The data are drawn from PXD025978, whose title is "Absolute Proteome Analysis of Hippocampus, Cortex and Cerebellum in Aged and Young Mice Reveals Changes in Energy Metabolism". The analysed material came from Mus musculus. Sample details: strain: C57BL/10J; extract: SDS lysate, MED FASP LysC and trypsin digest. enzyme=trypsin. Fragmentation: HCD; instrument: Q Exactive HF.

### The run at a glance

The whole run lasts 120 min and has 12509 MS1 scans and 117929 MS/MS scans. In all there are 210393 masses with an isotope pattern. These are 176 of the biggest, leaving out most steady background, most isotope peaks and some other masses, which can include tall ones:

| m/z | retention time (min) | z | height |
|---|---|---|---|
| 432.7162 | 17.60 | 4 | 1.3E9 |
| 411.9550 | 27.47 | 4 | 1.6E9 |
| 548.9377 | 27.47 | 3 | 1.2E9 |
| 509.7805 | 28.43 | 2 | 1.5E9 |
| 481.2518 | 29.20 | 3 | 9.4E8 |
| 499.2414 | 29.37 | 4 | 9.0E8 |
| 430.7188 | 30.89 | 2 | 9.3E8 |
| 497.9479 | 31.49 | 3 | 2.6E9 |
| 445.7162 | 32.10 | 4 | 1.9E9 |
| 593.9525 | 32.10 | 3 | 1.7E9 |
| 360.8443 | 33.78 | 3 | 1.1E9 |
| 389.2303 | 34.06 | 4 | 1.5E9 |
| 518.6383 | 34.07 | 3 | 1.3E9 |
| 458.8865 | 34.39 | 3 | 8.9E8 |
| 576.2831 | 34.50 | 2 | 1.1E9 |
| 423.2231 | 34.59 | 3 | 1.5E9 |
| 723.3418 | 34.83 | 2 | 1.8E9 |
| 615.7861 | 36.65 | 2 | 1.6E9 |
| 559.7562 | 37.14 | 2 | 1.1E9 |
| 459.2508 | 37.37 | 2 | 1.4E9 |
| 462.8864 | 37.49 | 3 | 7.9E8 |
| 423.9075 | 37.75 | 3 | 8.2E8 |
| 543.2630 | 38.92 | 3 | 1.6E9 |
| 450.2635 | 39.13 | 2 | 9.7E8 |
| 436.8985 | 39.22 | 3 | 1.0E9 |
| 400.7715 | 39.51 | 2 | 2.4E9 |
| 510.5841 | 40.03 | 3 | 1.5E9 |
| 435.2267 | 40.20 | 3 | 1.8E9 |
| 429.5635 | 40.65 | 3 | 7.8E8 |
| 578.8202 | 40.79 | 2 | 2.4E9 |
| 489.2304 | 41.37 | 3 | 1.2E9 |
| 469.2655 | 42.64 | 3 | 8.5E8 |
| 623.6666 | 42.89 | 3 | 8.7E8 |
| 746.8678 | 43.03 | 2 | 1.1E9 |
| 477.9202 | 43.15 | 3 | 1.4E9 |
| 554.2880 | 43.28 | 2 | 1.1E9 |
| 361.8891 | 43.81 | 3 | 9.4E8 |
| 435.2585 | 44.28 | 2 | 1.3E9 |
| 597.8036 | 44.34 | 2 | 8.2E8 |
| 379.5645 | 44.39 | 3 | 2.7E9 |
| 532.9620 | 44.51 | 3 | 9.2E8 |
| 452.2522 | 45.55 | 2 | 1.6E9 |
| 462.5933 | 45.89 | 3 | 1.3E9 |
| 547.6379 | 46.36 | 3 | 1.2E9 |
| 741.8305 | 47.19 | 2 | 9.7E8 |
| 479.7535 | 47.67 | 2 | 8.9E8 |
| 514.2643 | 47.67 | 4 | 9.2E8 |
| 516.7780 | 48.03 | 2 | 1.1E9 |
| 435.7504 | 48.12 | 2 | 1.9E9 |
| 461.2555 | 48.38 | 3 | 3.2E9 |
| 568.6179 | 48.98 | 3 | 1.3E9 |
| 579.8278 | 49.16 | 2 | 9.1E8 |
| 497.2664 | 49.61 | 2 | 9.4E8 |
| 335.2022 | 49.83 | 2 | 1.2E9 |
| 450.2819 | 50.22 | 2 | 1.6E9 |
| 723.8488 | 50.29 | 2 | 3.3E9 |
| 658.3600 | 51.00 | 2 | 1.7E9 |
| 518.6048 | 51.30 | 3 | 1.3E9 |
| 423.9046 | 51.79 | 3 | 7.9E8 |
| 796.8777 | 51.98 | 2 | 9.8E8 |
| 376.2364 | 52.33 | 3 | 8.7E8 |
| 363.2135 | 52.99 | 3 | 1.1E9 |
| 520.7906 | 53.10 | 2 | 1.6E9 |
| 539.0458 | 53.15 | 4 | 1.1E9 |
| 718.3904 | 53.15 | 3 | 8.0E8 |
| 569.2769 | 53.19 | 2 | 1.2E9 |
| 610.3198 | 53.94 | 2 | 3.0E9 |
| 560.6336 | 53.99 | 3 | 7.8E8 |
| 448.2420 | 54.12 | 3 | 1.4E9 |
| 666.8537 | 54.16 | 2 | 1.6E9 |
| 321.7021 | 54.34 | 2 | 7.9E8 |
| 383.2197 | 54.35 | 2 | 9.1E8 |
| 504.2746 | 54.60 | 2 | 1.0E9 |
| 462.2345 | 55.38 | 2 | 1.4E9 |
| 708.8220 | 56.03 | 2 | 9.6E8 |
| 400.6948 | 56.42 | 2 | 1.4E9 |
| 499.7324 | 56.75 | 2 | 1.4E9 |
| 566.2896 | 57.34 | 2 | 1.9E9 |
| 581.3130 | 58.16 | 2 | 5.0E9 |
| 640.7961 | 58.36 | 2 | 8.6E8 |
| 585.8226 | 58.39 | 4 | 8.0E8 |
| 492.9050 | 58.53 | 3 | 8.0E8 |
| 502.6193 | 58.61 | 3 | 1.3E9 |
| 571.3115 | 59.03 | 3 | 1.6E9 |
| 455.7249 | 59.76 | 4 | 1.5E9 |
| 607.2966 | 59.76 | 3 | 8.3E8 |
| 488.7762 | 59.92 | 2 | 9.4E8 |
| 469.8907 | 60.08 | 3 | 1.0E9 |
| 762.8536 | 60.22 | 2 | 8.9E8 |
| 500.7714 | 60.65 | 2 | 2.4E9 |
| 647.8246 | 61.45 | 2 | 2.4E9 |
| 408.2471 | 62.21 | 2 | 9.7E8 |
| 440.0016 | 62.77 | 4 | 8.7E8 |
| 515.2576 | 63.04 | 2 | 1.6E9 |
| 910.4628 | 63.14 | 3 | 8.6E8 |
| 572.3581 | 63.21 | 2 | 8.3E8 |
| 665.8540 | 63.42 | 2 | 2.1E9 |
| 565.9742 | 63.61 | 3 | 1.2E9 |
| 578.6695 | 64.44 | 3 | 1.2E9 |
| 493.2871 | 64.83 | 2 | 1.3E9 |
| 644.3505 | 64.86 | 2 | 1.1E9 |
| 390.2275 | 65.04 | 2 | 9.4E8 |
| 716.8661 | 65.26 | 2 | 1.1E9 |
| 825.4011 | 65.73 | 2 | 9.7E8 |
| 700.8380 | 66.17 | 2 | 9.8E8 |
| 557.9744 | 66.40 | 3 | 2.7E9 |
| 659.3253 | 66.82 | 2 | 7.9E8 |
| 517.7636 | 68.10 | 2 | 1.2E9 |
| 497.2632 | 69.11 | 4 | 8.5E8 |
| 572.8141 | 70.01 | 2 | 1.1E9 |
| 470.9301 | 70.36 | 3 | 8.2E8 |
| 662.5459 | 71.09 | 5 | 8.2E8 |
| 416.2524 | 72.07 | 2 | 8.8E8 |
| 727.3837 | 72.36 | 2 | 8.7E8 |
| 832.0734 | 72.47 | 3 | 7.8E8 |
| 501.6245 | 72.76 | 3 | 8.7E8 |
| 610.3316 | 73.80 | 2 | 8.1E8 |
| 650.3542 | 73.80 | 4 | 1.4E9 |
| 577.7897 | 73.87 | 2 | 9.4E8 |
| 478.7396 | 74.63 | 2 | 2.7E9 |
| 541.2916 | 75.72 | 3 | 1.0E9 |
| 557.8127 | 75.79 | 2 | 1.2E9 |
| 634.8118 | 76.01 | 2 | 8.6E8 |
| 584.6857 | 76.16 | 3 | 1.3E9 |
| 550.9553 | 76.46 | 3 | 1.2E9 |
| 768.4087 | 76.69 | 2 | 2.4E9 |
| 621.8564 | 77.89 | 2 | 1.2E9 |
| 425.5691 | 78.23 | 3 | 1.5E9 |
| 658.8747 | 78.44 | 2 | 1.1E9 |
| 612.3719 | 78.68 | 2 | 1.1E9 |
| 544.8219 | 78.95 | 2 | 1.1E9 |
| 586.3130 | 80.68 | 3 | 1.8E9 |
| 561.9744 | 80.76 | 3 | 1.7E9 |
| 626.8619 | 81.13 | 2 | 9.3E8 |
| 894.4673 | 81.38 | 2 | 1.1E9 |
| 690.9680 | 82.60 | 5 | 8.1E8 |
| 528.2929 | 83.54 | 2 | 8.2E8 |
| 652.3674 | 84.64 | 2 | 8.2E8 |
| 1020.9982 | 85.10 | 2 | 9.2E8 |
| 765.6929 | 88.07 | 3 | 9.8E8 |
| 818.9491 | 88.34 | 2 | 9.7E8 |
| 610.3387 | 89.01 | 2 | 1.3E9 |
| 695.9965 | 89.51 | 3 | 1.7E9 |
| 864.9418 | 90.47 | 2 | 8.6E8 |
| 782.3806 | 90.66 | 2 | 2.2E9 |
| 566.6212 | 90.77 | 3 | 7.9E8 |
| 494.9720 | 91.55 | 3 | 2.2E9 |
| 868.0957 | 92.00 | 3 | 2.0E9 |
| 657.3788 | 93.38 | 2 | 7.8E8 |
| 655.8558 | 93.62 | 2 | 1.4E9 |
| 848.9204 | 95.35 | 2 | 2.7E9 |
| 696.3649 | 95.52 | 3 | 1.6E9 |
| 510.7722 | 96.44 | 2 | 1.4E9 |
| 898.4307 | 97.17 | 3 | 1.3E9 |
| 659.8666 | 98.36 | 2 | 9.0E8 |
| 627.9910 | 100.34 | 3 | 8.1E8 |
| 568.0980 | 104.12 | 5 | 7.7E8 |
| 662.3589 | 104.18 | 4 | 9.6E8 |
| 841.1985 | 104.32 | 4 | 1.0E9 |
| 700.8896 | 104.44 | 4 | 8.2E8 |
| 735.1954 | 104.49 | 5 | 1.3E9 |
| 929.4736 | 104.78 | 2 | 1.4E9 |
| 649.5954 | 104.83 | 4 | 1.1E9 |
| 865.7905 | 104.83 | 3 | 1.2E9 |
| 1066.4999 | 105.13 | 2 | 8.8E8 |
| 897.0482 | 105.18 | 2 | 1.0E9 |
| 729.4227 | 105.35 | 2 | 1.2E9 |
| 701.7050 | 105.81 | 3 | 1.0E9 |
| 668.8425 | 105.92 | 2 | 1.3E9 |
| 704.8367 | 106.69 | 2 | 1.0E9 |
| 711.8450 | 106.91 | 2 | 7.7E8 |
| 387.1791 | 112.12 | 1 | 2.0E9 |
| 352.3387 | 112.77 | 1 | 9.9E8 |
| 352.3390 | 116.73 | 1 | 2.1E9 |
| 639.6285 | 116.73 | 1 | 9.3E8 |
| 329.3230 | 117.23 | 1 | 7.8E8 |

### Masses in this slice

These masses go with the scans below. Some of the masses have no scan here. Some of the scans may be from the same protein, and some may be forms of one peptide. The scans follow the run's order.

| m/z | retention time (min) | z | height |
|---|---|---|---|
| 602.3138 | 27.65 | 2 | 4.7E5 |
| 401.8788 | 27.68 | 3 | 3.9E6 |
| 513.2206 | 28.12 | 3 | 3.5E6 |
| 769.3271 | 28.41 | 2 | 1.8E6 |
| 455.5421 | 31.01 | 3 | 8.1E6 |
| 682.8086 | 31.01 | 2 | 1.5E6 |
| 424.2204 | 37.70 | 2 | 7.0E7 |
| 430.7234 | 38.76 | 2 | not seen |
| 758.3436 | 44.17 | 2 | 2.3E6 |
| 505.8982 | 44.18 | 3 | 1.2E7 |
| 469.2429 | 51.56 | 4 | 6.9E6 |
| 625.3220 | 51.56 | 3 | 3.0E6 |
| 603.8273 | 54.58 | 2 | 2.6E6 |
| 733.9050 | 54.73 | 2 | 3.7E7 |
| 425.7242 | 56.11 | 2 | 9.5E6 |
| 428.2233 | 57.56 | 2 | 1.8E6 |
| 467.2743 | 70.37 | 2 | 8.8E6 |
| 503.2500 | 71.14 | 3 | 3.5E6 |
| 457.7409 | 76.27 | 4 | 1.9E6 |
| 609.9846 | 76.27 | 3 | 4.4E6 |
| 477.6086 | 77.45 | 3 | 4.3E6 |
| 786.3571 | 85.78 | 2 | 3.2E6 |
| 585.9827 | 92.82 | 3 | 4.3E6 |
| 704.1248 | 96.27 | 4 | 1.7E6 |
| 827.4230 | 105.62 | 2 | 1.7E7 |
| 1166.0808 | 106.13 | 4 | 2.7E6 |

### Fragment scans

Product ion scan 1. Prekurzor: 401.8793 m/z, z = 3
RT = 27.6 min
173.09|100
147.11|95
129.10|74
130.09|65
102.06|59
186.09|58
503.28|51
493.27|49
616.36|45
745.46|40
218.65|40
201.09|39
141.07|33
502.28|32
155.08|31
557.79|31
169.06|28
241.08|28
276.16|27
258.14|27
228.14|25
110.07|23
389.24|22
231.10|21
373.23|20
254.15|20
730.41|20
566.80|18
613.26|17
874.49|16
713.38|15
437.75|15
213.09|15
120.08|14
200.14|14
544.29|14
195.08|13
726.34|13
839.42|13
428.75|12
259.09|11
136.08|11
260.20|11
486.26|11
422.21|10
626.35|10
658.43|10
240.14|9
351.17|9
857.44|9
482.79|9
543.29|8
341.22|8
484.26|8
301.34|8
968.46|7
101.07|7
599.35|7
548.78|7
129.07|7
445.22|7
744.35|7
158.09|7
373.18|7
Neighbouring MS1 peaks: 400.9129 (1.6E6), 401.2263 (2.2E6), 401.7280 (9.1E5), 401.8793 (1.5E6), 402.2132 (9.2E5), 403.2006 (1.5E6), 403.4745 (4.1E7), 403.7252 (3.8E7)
Candidates, best first:
#1 AEEESERLLK	99%
Peak annotations:
* 173.09 = a2
* 147.11 = y1
* 129.10 = y1-H2O
* 130.09 = y1-NH3
* 102.06 = immonium E
* 493.27 = y8-H2O++
* 745.46 = y6
* 201.09 = b2
* 502.28 = y8++
* 557.79 = y9-H2O++
* 373.23 = y6++
* 566.80 = y9++
* 437.75 = y7++
* 428.75 = y7-H2O++
* 260.20 = y2
* 658.43 = y5
* 373.18 = int(SER)

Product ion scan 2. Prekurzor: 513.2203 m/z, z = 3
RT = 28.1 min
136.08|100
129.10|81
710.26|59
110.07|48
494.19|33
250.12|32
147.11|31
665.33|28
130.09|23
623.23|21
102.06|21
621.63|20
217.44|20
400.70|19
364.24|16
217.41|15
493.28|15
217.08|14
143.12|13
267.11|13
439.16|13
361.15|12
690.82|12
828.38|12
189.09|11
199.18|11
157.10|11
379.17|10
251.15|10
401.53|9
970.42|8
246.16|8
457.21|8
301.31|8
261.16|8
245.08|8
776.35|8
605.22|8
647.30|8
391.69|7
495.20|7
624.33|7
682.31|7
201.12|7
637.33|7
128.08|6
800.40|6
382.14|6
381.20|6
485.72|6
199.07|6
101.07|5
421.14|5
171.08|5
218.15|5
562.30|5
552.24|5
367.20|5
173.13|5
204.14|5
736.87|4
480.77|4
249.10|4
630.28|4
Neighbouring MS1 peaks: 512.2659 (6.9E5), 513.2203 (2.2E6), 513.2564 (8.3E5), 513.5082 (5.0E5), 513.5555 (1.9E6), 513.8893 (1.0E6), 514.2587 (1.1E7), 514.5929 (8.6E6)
Candidates, best first:
#1 IIHEDGYSEDECK	99%
Peak annotations:
* 136.08 = immonium Y
* 129.10 = y1-H2O
* 710.26 = y6
* 110.07 = immonium H
* 494.19 = y4
* 250.12 = y2
* 147.11 = y1
* 665.33 = b6
* 130.09 = y1-NH3
* 623.23 = y5
* 102.06 = immonium E
* 364.24 = b3
* 493.28 = b4
* 217.08 = int(SE)
* 267.11 = int(HE)
* 439.16 = int(HEDG)
* 361.15 = y3-H2O
* 828.38 = b7
* 189.09 = int(SE-CO)
* 199.18 = a2
* 379.17 = y3
* 251.15 = int(IH)
* 245.08 = int(ED)
* 605.22 = y5-H2O
* 637.33 = a6
* 800.40 = a7
* 382.14 = int(HED)
* 199.07 = int(SE-H2O)
* 249.10 = int(HE-H2O)

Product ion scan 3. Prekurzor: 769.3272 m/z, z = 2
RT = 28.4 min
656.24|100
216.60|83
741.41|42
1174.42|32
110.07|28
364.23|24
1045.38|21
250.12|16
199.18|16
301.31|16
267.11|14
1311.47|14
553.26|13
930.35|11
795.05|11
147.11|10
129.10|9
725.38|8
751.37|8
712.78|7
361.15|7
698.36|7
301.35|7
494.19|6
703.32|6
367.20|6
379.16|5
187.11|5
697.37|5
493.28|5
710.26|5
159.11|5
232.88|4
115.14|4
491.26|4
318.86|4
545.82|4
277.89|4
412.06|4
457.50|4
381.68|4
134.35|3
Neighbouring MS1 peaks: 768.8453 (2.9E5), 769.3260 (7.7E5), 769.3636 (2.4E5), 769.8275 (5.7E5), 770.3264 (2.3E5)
The same neutral mass as scan 2, at another charge and at about the same time. Recurring here: scan 2's b3, b4, y1, y2, y3, y4 and y6.
Candidates, best first:
#1 IIHEDGYSEDECK	99%
Peak annotations:
* 656.24 = y11++
* 1174.42 = y10
* 110.07 = immonium H
* 364.23 = b3
* 1045.38 = y9
* 250.12 = y2
* 199.18 = a2
* 267.11 = int(HE)
* 1311.47 = y11
* 930.35 = y8
* 147.11 = y1
* 129.10 = y1-H2O
* 712.78 = y12++
* 361.15 = y3-H2O
* 494.19 = y4
* 379.16 = y3
* 493.28 = b4
* 710.26 = y6

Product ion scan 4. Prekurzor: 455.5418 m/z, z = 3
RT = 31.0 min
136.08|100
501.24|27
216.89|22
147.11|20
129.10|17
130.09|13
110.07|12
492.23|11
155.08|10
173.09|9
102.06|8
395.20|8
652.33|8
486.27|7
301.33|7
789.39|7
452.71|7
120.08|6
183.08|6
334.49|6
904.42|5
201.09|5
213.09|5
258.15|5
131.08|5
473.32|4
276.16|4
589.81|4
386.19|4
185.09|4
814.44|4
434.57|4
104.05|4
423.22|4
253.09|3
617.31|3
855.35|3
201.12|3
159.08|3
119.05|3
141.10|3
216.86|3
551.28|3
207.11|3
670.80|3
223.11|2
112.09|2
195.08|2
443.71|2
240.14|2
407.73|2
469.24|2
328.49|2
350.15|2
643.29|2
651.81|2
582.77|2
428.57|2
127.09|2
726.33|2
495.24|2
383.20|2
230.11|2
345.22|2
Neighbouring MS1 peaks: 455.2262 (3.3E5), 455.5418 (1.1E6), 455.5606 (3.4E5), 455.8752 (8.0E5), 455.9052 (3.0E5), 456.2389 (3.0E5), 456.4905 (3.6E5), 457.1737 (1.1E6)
Candidates, best first:
#1 EAYPDHTQFEK	99%
Peak annotations:
* 136.08 = immonium Y
* 501.24 = y8++
* 147.11 = y1
* 129.10 = y1-H2O
* 130.09 = y1-NH3
* 110.07 = immonium H
* 492.23 = y8-H2O++
* 173.09 = a2
* 102.06 = a1
* 395.20 = y6++
* 652.33 = y5
* 789.39 = y6
* 452.71 = y7++
* 120.08 = immonium F
* 183.08 = b2-H2O
* 334.49 = y8+++
* 904.42 = y7
* 201.09 = b2
* 213.09 = int(PD)
* 258.15 = y2-H2O
* 276.16 = y2
* 386.19 = y6-H2O++
* 185.09 = int(PD-CO)
* 423.22 = y3
* 253.09 = int(DH)
* 551.28 = y4
* 443.71 = y7-H2O++
* 350.15 = int(PDH)
* 582.77 = y9++
* 726.33 = int(PDHTQF)
* 230.11 = int(TQ)

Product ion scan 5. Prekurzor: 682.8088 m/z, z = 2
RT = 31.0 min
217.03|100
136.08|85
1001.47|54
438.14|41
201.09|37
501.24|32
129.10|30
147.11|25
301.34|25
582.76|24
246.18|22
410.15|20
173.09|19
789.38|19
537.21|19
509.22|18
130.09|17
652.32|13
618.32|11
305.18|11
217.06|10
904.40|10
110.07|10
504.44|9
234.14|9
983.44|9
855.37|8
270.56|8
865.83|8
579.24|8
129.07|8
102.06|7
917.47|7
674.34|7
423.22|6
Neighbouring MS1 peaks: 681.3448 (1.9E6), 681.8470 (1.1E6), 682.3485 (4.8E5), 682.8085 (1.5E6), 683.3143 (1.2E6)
Same neutral mass as scan 4, at another charge and at about the same time. The peaks in common include that scan's b2, y1, y3, y5, y6, y7, y8++ and y9++.
Candidates, best first:
#1 EAYPDHTQFEK	99%
Peak annotations:
* 136.08 = immonium Y
* 1001.47 = y8
* 201.09 = b2
* 501.24 = y8++
* 129.10 = y1-H2O
* 147.11 = y1
* 582.76 = y9++
* 173.09 = a2
* 789.38 = y6
* 130.09 = y1-NH3
* 652.32 = y5
* 904.40 = y7
* 110.07 = immonium H
* 983.44 = y8-H2O
* 579.24 = int(PDHTQ)
* 102.06 = a1
* 423.22 = y3

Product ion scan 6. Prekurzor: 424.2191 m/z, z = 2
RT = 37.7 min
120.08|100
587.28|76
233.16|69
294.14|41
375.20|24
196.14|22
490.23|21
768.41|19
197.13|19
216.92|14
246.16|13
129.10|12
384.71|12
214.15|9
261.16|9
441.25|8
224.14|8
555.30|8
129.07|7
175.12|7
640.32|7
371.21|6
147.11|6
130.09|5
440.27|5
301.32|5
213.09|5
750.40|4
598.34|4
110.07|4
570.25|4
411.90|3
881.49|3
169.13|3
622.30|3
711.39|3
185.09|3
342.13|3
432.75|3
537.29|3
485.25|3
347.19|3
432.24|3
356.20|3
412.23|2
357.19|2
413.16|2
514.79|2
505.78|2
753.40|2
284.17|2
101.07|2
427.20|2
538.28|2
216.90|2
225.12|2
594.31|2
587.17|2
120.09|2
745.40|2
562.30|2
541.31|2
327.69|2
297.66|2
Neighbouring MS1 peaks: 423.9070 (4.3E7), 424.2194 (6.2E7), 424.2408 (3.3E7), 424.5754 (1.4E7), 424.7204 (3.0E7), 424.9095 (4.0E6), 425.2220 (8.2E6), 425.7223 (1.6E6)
Candidates, best first:
#1 FLPDEAR	99%
Peak annotations:
* 120.08 = immonium F
* 587.28 = y5
* 233.16 = a2
* 294.14 = y5++
* 375.20 = y3
* 490.23 = y4
* 246.16 = y2
* 261.16 = b2
* 175.12 = y1
* 213.09 = int(PD)
* 570.25 = y5-NH3
* 185.09 = int(PD-CO)
* 342.13 = int(PDE)
* 357.19 = y3-H2O
* 413.16 = int(PDEA)
Apparently also in the isolation window: QIFLGGVDRHK [z=3] - y1 147.11, y2 284.17, y3 440.27, y4 555.30, y6 711.39, y7 768.41, y8 881.49

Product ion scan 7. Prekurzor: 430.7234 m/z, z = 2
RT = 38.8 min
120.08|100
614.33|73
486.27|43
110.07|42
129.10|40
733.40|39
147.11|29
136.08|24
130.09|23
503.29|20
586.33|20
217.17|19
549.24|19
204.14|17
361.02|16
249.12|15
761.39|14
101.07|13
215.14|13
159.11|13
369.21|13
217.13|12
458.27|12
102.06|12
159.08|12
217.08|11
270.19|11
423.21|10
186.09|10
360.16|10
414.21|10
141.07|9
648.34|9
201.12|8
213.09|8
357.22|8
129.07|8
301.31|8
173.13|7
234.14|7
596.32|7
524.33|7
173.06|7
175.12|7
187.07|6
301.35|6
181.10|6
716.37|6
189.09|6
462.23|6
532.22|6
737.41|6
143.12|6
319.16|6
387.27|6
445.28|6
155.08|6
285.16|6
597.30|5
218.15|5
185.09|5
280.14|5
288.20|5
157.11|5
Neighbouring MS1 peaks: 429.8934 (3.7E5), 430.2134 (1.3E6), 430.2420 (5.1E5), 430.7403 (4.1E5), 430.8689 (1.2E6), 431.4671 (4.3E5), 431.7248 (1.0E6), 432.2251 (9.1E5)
Candidates, best first: not identified

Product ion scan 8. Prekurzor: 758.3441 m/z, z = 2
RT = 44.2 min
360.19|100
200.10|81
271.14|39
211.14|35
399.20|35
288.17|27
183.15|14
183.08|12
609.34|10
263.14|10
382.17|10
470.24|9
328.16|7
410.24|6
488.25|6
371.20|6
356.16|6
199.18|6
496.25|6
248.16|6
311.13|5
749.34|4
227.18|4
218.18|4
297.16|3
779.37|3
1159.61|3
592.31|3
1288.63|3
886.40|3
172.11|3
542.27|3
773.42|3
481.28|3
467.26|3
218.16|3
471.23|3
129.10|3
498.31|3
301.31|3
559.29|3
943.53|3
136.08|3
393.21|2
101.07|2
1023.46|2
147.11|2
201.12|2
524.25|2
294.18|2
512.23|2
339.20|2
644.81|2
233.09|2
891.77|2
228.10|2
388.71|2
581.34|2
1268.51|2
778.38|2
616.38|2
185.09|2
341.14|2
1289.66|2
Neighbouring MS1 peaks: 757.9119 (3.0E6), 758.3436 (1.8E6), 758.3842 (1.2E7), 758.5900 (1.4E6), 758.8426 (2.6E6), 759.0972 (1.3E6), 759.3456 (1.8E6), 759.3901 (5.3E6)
Candidates, best first:
#1 EVYTHFTCATDTK	90%
Peak annotations:
* 248.16 = y2
* 311.13 = y6-NH3++
* 749.34 = p-H2O++
* 886.40 = y8
* 129.10 = y1-H2O
* 136.08 = immonium Y
* 1023.46 = y9
* 147.11 = y1
* 201.12 = a2
* 512.23 = y9++
* 1268.51 = b11

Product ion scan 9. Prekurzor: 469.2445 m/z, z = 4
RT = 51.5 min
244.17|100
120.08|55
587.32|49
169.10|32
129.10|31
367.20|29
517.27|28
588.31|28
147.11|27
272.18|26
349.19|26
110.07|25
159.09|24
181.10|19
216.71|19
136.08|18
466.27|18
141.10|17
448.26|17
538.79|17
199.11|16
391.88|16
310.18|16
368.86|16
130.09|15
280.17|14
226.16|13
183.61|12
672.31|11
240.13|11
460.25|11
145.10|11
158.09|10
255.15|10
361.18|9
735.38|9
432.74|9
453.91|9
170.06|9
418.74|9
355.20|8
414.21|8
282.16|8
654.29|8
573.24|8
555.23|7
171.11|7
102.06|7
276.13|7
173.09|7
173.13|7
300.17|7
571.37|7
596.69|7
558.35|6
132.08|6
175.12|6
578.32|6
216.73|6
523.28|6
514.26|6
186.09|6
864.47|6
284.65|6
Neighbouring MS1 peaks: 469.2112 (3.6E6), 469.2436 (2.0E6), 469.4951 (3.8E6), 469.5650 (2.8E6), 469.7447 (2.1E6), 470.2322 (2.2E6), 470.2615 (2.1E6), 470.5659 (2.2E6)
Candidates, best first:
#1 WINATDPSARTLTHYK	90%
Peak annotations:
* 587.32 = y10++
* 129.10 = y1-H2O
* 147.11 = y1
* 272.18 = a2
* 110.07 = immonium H
* 159.09 = immonium W
* 136.08 = immonium Y
* 538.79 = y9++
* 391.88 = y10+++
* 310.18 = y2
* 130.09 = y1-NH3
* 414.21 = b3
* 282.16 = b2-H2O
* 300.17 = b2
* 578.32 = y10-H2O++

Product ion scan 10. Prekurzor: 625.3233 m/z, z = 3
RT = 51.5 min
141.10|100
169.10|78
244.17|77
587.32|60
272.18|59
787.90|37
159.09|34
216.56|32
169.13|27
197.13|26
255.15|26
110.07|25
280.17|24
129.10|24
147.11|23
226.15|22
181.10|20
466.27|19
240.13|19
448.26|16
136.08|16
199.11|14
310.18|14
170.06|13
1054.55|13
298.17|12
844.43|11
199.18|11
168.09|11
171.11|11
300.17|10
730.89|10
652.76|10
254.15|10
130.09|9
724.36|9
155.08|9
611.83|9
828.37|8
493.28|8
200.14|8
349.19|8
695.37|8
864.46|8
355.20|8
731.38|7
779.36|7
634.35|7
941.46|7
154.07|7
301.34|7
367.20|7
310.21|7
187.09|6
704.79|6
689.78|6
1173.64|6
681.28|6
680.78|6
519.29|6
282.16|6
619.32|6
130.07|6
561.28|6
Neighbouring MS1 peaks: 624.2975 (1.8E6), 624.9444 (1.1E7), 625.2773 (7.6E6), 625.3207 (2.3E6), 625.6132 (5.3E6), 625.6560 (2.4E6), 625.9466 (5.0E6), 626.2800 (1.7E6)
Same neutral mass as scan 9, in a different charge state and at about the same time. The peaks in common include that scan's b2, y1, y2 and y10++.
Candidates, best first:
#1 WINATDPSARTLTHYK	90%
Peak annotations:
* 587.32 = y10++
* 272.18 = a2
* 787.90 = y14++
* 159.09 = immonium W
* 110.07 = immonium H
* 129.10 = y1-H2O
* 147.11 = y1
* 136.08 = immonium Y
* 310.18 = y2
* 300.17 = b2
* 730.89 = y13++
* 130.09 = y1-NH3
* 1173.64 = y10
* 282.16 = b2-H2O
* 619.32 = p-H2O+++

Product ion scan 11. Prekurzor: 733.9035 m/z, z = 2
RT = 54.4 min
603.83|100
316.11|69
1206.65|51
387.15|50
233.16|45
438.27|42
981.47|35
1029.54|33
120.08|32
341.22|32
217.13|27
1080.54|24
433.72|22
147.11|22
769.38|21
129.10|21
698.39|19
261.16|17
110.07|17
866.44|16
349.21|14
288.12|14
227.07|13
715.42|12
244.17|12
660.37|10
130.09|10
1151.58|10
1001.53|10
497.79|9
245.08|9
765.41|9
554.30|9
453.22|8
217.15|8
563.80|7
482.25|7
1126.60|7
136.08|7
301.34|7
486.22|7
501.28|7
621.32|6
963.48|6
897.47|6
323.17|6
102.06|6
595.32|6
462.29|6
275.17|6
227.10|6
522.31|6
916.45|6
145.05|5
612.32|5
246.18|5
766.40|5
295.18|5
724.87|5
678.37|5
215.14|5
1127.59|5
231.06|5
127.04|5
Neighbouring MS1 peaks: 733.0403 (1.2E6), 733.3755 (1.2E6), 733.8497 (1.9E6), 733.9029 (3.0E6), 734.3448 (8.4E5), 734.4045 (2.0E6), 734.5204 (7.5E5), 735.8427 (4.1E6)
Compared with scan 6, the neutral mass is about 619.37 Da heavier. The peaks in common include that scan's b2. Shifted by that mass, divided by the ion's charge: that scan's y5 to 1206.65 (y11 here), y5++ to 603.83 (y11++ here).
Candidates, best first:
#1 FLPDEARSLPPPK	99%
Peak annotations:
* 603.83 = y11++
* 316.11 = int(DEA)
* 1206.65 = y11
* 233.16 = a2
* 438.27 = y4
* 1029.54 = b9
* 120.08 = immonium F
* 341.22 = y3
* 147.11 = y1
* 129.10 = y1-H2O
* 261.16 = b2
* 227.07 = int(DE-H2O)
* 244.17 = y2
* 660.37 = y12++
* 130.09 = y1-NH3
* 1001.53 = a9
* 497.79 = y9++
* 245.08 = int(DE)
* 563.80 = b10++
* 102.06 = immonium E
* 916.45 = b8
* 612.32 = b11++

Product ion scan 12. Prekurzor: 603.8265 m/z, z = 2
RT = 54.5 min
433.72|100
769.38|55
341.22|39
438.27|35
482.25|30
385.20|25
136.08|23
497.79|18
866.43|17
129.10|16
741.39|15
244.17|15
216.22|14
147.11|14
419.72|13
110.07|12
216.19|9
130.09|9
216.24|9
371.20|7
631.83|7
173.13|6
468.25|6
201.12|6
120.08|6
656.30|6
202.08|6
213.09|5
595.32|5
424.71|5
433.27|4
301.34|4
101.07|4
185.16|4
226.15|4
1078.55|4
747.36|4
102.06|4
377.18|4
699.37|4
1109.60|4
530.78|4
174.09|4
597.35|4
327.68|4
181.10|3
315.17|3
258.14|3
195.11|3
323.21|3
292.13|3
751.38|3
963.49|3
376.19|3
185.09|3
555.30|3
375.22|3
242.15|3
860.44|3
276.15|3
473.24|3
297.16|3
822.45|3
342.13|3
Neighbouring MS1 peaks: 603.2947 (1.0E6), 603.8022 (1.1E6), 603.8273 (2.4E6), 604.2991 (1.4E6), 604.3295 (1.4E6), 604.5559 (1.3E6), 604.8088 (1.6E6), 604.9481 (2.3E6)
Compared with scan 11, the neutral mass is about 260.15 Da lighter. The peaks in common include that scan's y1, y2, y3, y4 and y9++. Moved by the same mass, divided by the ion's charge: that scan's b8 to 656.30 (b6 here), b9 to 769.38 (b7 here), b10++ to 433.72 (b8++ here), b11++ to 482.25 (b9++ here).
Candidates, best first:
#1 PDEARSLPPPK	99%
Peak annotations:
* 433.72 = b8++
* 769.38 = b7
* 341.22 = y3
* 438.27 = y4
* 482.25 = b9++
* 385.20 = b7++
* 497.79 = y9++
* 866.43 = b8
* 129.10 = y1-H2O
* 741.39 = a7
* 244.17 = y2
* 147.11 = y1
* 130.09 = y1-NH3
* 173.13 = int(SL-CO)
* 201.12 = int(SL)
* 656.30 = b6
* 213.09 = b2
* 595.32 = p-NH3++
* 424.71 = b8-H2O++
* 433.27 = y8++
* 226.15 = y2-H2O
* 102.06 = immonium E
* 1109.60 = y10
* 530.78 = b10++
* 195.11 = int(PP)
* 323.21 = y3-H2O
* 751.38 = b7-H2O
* 963.49 = b9
* 376.19 = b7-H2O++
* 185.09 = a2
* 555.30 = y10++
* 473.24 = b9-H2O++
* 342.13 = b3

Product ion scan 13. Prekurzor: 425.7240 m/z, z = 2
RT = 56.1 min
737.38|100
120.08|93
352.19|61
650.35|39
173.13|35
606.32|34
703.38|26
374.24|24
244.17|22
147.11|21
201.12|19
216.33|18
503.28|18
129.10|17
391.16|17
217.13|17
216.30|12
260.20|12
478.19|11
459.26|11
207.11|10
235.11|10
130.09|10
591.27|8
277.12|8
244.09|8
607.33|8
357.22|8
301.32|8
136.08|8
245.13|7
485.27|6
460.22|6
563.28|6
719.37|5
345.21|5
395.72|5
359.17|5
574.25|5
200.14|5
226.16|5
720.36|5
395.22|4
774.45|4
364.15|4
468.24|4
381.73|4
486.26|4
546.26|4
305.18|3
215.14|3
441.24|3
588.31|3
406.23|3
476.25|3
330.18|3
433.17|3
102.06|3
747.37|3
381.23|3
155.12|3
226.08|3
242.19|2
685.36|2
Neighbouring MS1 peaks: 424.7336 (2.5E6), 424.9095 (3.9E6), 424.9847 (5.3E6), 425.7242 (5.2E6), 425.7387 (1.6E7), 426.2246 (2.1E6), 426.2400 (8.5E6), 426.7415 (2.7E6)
Candidates, best first:
#1 FPFNTPK	90%
Peak annotations:
* 120.08 = immonium F
* 352.19 = y6++
* 606.32 = y5
* 703.38 = y6
* 244.17 = y2
* 147.11 = y1
* 129.10 = y1-H2O
* 217.13 = a2
* 459.26 = y4
* 130.09 = y1-NH3
* 245.13 = b2
* 460.22 = int(PFNT)
* 345.21 = y3
* 359.17 = int(PFN)
* 226.16 = y2-H2O
* 441.24 = y4-H2O
* 588.31 = y5-H2O
* 685.36 = y6-H2O

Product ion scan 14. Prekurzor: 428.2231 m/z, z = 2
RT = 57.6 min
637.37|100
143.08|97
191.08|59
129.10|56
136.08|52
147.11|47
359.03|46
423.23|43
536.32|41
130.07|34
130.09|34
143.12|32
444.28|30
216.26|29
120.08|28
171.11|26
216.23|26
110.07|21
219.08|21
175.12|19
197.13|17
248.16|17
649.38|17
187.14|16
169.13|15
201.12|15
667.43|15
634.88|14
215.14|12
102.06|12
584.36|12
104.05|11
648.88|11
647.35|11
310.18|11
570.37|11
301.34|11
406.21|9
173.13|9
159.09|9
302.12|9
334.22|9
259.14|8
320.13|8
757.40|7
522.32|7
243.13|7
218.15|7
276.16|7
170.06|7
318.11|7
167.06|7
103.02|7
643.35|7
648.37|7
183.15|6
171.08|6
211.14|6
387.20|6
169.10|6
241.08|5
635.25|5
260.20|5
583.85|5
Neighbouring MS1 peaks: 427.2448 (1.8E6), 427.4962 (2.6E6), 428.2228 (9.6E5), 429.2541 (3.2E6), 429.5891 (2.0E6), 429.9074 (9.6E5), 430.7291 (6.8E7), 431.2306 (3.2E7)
Candidates, best first:
#1 SMTLFTR	99%
Peak annotations:
* 637.37 = y5
* 191.08 = a2
* 423.23 = y3
* 536.32 = y4
* 120.08 = immonium F
* 219.08 = b2
* 175.12 = y1
* 104.05 = immonium M
* 406.21 = y3-NH3
* 302.12 = b3-H2O
* 259.14 = y2-NH3
* 320.13 = b3
* 276.16 = y2

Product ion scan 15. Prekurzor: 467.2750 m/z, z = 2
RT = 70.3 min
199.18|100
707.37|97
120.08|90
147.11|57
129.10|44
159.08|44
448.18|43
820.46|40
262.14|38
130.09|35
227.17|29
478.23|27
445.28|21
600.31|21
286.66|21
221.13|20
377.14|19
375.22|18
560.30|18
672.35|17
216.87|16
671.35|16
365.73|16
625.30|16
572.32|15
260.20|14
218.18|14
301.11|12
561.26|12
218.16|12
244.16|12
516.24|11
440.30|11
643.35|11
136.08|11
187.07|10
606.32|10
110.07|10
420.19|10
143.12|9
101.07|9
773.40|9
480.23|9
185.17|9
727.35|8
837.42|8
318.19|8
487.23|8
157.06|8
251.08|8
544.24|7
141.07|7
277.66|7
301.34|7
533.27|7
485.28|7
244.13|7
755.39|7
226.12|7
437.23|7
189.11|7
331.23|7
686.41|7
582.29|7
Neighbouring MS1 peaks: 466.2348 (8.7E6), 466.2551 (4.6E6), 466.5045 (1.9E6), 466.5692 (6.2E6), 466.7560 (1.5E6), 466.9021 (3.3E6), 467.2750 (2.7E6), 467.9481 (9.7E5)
Candidates, best first:
#1 ILFDNAIK	99%
Peak annotations:
* 199.18 = a2
* 707.37 = y6
* 120.08 = immonium F
* 147.11 = y1
* 129.10 = y1-H2O
* 448.18 = int(FDNA)
* 820.46 = y7
* 130.09 = y1-NH3
* 227.17 = b2
* 445.28 = y4
* 377.14 = int(FDN)
* 560.30 = y5
* 260.20 = y2
* 301.11 = int(DNA)
* 331.23 = y3

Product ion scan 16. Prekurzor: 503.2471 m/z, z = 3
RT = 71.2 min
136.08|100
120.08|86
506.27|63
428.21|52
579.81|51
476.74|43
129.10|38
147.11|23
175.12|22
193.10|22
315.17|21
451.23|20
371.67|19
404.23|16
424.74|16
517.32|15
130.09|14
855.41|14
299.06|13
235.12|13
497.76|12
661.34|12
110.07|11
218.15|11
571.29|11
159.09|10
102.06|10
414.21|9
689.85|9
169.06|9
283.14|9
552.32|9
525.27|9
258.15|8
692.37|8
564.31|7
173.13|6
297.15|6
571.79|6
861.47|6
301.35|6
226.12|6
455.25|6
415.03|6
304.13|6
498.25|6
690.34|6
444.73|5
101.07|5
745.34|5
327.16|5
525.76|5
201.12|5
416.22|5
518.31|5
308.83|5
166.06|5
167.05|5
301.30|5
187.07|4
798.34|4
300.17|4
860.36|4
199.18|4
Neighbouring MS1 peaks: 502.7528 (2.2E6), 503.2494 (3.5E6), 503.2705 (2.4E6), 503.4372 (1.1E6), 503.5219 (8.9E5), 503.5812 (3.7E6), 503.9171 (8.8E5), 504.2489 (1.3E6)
Candidates, best first:
#1 EGYFYRQIFER	99%
Peak annotations:
* 136.08 = immonium Y
* 120.08 = immonium F
* 506.27 = y7++
* 579.81 = y8++
* 175.12 = y1
* 451.23 = y3
* 424.74 = y6++
* 497.76 = y7-NH3++
* 661.34 = y9++
* 571.29 = y8-NH3++
* 102.06 = a1
* 689.85 = y10++
* 169.06 = b2-H2O
* 692.37 = y5
* 564.31 = y4
* 226.12 = y3++
* 101.07 = immonium Q
* 187.07 = b2

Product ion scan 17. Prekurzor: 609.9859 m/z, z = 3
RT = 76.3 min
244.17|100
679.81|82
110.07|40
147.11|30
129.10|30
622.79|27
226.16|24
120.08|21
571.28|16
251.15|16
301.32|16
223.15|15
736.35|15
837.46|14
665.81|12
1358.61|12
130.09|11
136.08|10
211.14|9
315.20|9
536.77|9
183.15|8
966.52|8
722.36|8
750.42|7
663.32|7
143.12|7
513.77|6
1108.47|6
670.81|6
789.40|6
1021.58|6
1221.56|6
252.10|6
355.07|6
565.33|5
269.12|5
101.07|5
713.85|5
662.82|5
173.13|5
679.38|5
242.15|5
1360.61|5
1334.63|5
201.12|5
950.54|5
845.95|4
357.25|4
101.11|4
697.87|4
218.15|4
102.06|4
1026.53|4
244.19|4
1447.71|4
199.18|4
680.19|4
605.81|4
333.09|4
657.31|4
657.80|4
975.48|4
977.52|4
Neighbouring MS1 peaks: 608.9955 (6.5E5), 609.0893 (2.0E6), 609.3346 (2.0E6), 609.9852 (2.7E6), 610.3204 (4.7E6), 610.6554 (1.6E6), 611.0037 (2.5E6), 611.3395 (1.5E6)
Candidates, best first:
#1 HLLRETFEDCNLLPK	99%
Peak annotations:
* 244.17 = y2
* 679.81 = b11++
* 110.07 = immonium H
* 147.11 = y1
* 129.10 = y1-H2O
* 622.79 = b10++
* 226.16 = y2-H2O
* 120.08 = immonium F
* 571.28 = b9++
* 251.15 = b2
* 223.15 = a2
* 736.35 = b12++
* 1358.61 = b11
* 130.09 = y1-NH3
* 211.14 = int(LP)
* 183.15 = int(LP-CO)
* 750.42 = b6
* 513.77 = b8++
* 670.81 = b11-H2O++
* 789.40 = y13++
* 845.95 = y14++
* 357.25 = y3
* 101.11 = immonium K
* 102.06 = immonium E
* 1026.53 = b8
* 333.09 = int(DCN)

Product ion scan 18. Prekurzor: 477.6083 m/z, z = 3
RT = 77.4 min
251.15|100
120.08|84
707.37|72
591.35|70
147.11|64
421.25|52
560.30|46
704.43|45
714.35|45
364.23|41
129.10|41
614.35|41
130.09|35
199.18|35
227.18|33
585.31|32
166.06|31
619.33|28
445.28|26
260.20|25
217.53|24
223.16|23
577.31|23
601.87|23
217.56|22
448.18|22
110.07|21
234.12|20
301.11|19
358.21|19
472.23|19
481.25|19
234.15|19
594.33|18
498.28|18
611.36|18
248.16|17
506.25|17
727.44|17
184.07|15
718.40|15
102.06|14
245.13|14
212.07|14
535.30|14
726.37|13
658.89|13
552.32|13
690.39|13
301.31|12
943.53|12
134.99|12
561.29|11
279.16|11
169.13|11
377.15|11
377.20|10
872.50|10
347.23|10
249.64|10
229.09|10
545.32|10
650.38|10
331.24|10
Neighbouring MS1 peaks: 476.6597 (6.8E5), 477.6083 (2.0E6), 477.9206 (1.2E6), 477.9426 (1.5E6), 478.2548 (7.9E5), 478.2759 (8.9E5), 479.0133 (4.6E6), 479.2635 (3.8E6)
Compared with scan 15, the neutral mass is about 497.27 Da heavier. Recurring here: scan 15's y1, y2, y3, y4, y5 and y6.
Candidates, best first:
#1 NNLRILFDNAIK	99%
Peak annotations:
* 120.08 = immonium F
* 707.37 = y6
* 147.11 = y1
* 560.30 = y5
* 129.10 = y1-H2O
* 130.09 = y1-NH3
* 445.28 = y4
* 260.20 = y2
* 577.31 = b10-H2O++
* 601.87 = y10++
* 448.18 = int(FDNA)
* 301.11 = int(DNA)
* 481.25 = b4-NH3
* 594.33 = b5-NH3
* 498.28 = b4
* 611.36 = b5
* 212.07 = b2-NH3
* 658.89 = y11++
* 377.15 = int(FDN)
* 249.64 = b4++
* 229.09 = b2
* 545.32 = y9++
* 650.38 = y11-NH3++
* 331.24 = y3
Apparently also in the isolation window: REWLEVLEETK [z=3] - y2 248.16, y3 377.20, b3 472.23, y4 506.25, b4 585.31, y5 619.33, b5 714.35, y6 718.40

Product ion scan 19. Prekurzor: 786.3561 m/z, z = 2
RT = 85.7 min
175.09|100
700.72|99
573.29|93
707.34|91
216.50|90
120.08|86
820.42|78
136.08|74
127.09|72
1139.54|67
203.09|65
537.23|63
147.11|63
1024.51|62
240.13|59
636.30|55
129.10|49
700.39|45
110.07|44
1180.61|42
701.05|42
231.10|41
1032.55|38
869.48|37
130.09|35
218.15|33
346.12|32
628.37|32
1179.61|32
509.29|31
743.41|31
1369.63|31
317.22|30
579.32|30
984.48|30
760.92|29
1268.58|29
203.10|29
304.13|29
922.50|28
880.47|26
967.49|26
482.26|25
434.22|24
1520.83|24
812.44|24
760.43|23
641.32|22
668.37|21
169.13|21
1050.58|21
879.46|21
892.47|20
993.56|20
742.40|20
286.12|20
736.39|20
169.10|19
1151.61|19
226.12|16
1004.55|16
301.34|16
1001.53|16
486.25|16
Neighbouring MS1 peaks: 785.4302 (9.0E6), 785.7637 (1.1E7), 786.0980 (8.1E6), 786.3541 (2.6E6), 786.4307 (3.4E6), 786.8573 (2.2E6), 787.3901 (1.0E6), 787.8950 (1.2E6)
Candidates, best first:
#1 AMTEDGFLAVCSEAK	99%
Peak annotations:
* 175.09 = a2
* 707.34 = y7
* 120.08 = immonium F
* 820.42 = y8
* 1139.54 = y11
* 203.09 = b2
* 537.23 = y5
* 147.11 = y1
* 1024.51 = y10
* 636.30 = y6
* 129.10 = y1-H2O
* 130.09 = y1-NH3
* 218.15 = y2
* 346.12 = int(TED)
* 1369.63 = y13
* 1268.58 = y12
* 304.13 = b3
* 967.49 = y9
* 434.22 = y4
* 286.12 = b3-H2O

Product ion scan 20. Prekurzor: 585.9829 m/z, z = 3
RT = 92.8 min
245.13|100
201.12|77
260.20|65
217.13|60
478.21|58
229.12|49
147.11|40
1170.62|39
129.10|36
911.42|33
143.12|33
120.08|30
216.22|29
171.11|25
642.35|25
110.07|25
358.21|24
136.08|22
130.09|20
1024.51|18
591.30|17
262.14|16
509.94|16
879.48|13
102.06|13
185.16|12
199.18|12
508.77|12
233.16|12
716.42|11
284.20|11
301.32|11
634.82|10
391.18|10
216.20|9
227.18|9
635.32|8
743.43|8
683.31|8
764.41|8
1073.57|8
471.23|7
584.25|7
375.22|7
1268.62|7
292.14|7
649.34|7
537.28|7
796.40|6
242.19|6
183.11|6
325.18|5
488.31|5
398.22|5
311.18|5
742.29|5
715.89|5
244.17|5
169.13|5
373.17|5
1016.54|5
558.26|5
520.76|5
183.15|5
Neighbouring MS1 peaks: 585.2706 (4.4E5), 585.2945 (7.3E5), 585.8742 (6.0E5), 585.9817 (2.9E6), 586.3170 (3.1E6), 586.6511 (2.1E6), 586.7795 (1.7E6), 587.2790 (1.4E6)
Candidates, best first:
#1 VEPFLPGHYEVLDLK	99%
Peak annotations:
* 245.13 = int(PF)
* 201.12 = a2
* 260.20 = y2
* 217.13 = int(PF-CO)
* 229.12 = b2
* 147.11 = y1
* 1170.62 = y10
* 129.10 = y1-H2O
* 120.08 = immonium F
* 642.35 = y11++
* 110.07 = immonium H
* 358.21 = int(PFL)
* 136.08 = immonium Y
* 130.09 = y1-NH3
* 509.94 = y13+++
* 879.48 = y7
* 102.06 = immonium E
* 508.77 = y8++
* 716.42 = y6
* 634.82 = b11++
* 683.31 = int(PGHYEV)
* 764.41 = y13++
* 1073.57 = y9
* 584.25 = int(PGHYE)
* 375.22 = y3
* 1268.62 = b11
* 292.14 = int(PGH)
* 649.34 = int(PFLPGH)
* 537.28 = y9++
* 242.19 = y2-H2O
* 488.31 = y4
* 715.89 = y12++
* 1016.54 = y8
* 520.76 = b9++

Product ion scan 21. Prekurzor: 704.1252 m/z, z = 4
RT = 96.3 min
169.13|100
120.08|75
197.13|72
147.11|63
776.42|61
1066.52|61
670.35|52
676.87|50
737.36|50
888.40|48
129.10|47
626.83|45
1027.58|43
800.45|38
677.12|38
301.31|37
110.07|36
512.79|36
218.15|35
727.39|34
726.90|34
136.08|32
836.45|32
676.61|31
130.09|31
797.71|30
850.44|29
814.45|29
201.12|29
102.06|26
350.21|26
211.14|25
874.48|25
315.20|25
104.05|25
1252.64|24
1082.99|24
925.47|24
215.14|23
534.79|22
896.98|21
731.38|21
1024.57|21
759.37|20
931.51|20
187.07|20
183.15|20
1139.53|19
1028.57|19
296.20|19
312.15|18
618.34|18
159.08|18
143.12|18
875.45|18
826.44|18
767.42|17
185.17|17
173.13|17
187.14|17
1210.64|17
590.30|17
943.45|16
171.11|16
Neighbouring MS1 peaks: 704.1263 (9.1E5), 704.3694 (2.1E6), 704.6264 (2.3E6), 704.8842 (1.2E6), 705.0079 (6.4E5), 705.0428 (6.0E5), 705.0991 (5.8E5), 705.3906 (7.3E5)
Candidates, best first:
#1 KFEQGFITDPVVLSPSHTVGDVLEAK	99%
Peak annotations:
* 120.08 = immonium F
* 147.11 = y1
* 776.42 = y15++
* 1066.52 = b9
* 670.35 = y13++
* 737.36 = b6
* 129.10 = y1-H2O
* 626.83 = y12++
* 110.07 = immonium H
* 218.15 = y2
* 727.39 = y14++ 13C
* 726.90 = y14++
* 130.09 = y1-NH3
* 850.44 = b7
* 201.12 = y2-NH3
* 102.06 = immonium E
* 874.48 = y17++
* 1252.64 = y12
* 534.79 = y10++
* 731.38 = y7
* 931.51 = y9
* 296.20 = int(PVV)
* 312.15 = int(DPV)
* 767.42 = y15-H2O++
* 590.30 = b5
Apparently also in the isolation window: DTRSLGEEPVGGLGSLLDPAK [z=3] - y3 315.20, b7 759.37, y8 800.45, b8 888.40, y11 1027.58

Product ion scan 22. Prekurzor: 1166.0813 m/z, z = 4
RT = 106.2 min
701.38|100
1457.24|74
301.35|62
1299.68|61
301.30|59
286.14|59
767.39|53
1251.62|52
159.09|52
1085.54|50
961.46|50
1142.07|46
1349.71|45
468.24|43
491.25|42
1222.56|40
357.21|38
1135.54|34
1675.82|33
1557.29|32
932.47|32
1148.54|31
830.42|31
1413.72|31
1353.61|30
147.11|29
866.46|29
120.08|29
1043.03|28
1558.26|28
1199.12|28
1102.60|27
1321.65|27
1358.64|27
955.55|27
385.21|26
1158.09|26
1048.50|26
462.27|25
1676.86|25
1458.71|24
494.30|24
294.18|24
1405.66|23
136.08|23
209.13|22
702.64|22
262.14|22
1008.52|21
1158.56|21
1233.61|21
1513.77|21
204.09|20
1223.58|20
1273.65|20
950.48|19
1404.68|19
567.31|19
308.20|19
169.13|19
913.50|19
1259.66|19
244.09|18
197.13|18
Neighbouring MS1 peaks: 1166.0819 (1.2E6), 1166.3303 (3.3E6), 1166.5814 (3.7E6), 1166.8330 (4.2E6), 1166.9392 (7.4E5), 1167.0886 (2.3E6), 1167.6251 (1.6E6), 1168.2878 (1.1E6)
Candidates, best first: none found

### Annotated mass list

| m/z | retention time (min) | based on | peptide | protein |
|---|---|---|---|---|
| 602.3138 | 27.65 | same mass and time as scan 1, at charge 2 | AEEESERLLK | Asns |
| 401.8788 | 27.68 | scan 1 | AEEESERLLK | Asns |
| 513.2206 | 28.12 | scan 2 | IIHEDGYSEDECK | Gnai3 |
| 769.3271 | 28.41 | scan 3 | IIHEDGYSEDECK | Gnai3 |
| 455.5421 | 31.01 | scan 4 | EAYPDHTQFEK | Thyn1 |
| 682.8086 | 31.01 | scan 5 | EAYPDHTQFEK | Thyn1 |
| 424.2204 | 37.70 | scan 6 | FLPDEAR | Ndufc2 |
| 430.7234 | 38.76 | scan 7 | not assigned | - |
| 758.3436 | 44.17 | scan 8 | EVYTHFTCATDTK | Gnai3 |
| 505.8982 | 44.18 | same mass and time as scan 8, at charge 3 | EVYTHFTCATDTK | Gnai3 |
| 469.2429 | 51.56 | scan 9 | WINATDPSARTLTHYK | Asns |
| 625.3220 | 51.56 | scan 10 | WINATDPSARTLTHYK | Asns |
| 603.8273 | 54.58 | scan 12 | PDEARSLPPPK | Ndufc2 |
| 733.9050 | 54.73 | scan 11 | FLPDEARSLPPPK | Ndufc2 |
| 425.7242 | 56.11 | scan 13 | FPFNTPK | Asns |
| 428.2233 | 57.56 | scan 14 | SMTLFTR | Thyn1 |
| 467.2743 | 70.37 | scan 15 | ILFDNAIK | Asns |
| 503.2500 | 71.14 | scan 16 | EGYFYRQIFER | Asns |
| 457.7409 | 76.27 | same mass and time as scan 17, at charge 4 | HLLRETFEDCNLLPK | Asns |
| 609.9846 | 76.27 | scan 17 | HLLRETFEDCNLLPK | Asns |
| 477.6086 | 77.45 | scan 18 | NNLRILFDNAIK | Asns |
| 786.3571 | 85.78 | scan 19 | AMTEDGFLAVCSEAK | Asns |
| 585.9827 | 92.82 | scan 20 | VEPFLPGHYEVLDLK | Asns |
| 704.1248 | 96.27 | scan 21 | KFEQGFITDPVVLSPSHTVGDVLEAK | Impdh1 |
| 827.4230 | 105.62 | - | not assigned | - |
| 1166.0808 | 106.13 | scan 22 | not assigned | - |

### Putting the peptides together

- Scans 1, 9, 10, 13, 15, 16, 17, 18, 19 and 20: 9 peptides of Asparagine synthetase [glutamine-hydrolyzing] (Asns, Q61024). These scans cover residues 148-162, 177-191, 233-244, 386-395, 446-460, 505-511, 514-524 and 541-556 of its 561 residues.
- Scans 2, 3 and 8: 2 peptides of Guanine nucleotide-binding protein G(i) subunit alpha-3 (Gnai3, Q9DC51). These scans cover residues 55-67 and 318-330 of its 354 residues.
- Scans 4, 5 and 14: 2 peptides of Thymocyte nuclear protein 1 (Thyn1, Q91YJ3). These scans cover residues 133-143 and 195-201 of its 226 residues.
- Scans 6, 11 and 12: 3 peptides of NADH dehydrogenase [ubiquinone] 1 subunit C2 (Ndufc2, Q9CQ54). These scans cover residues 13-25 of its 120 residues.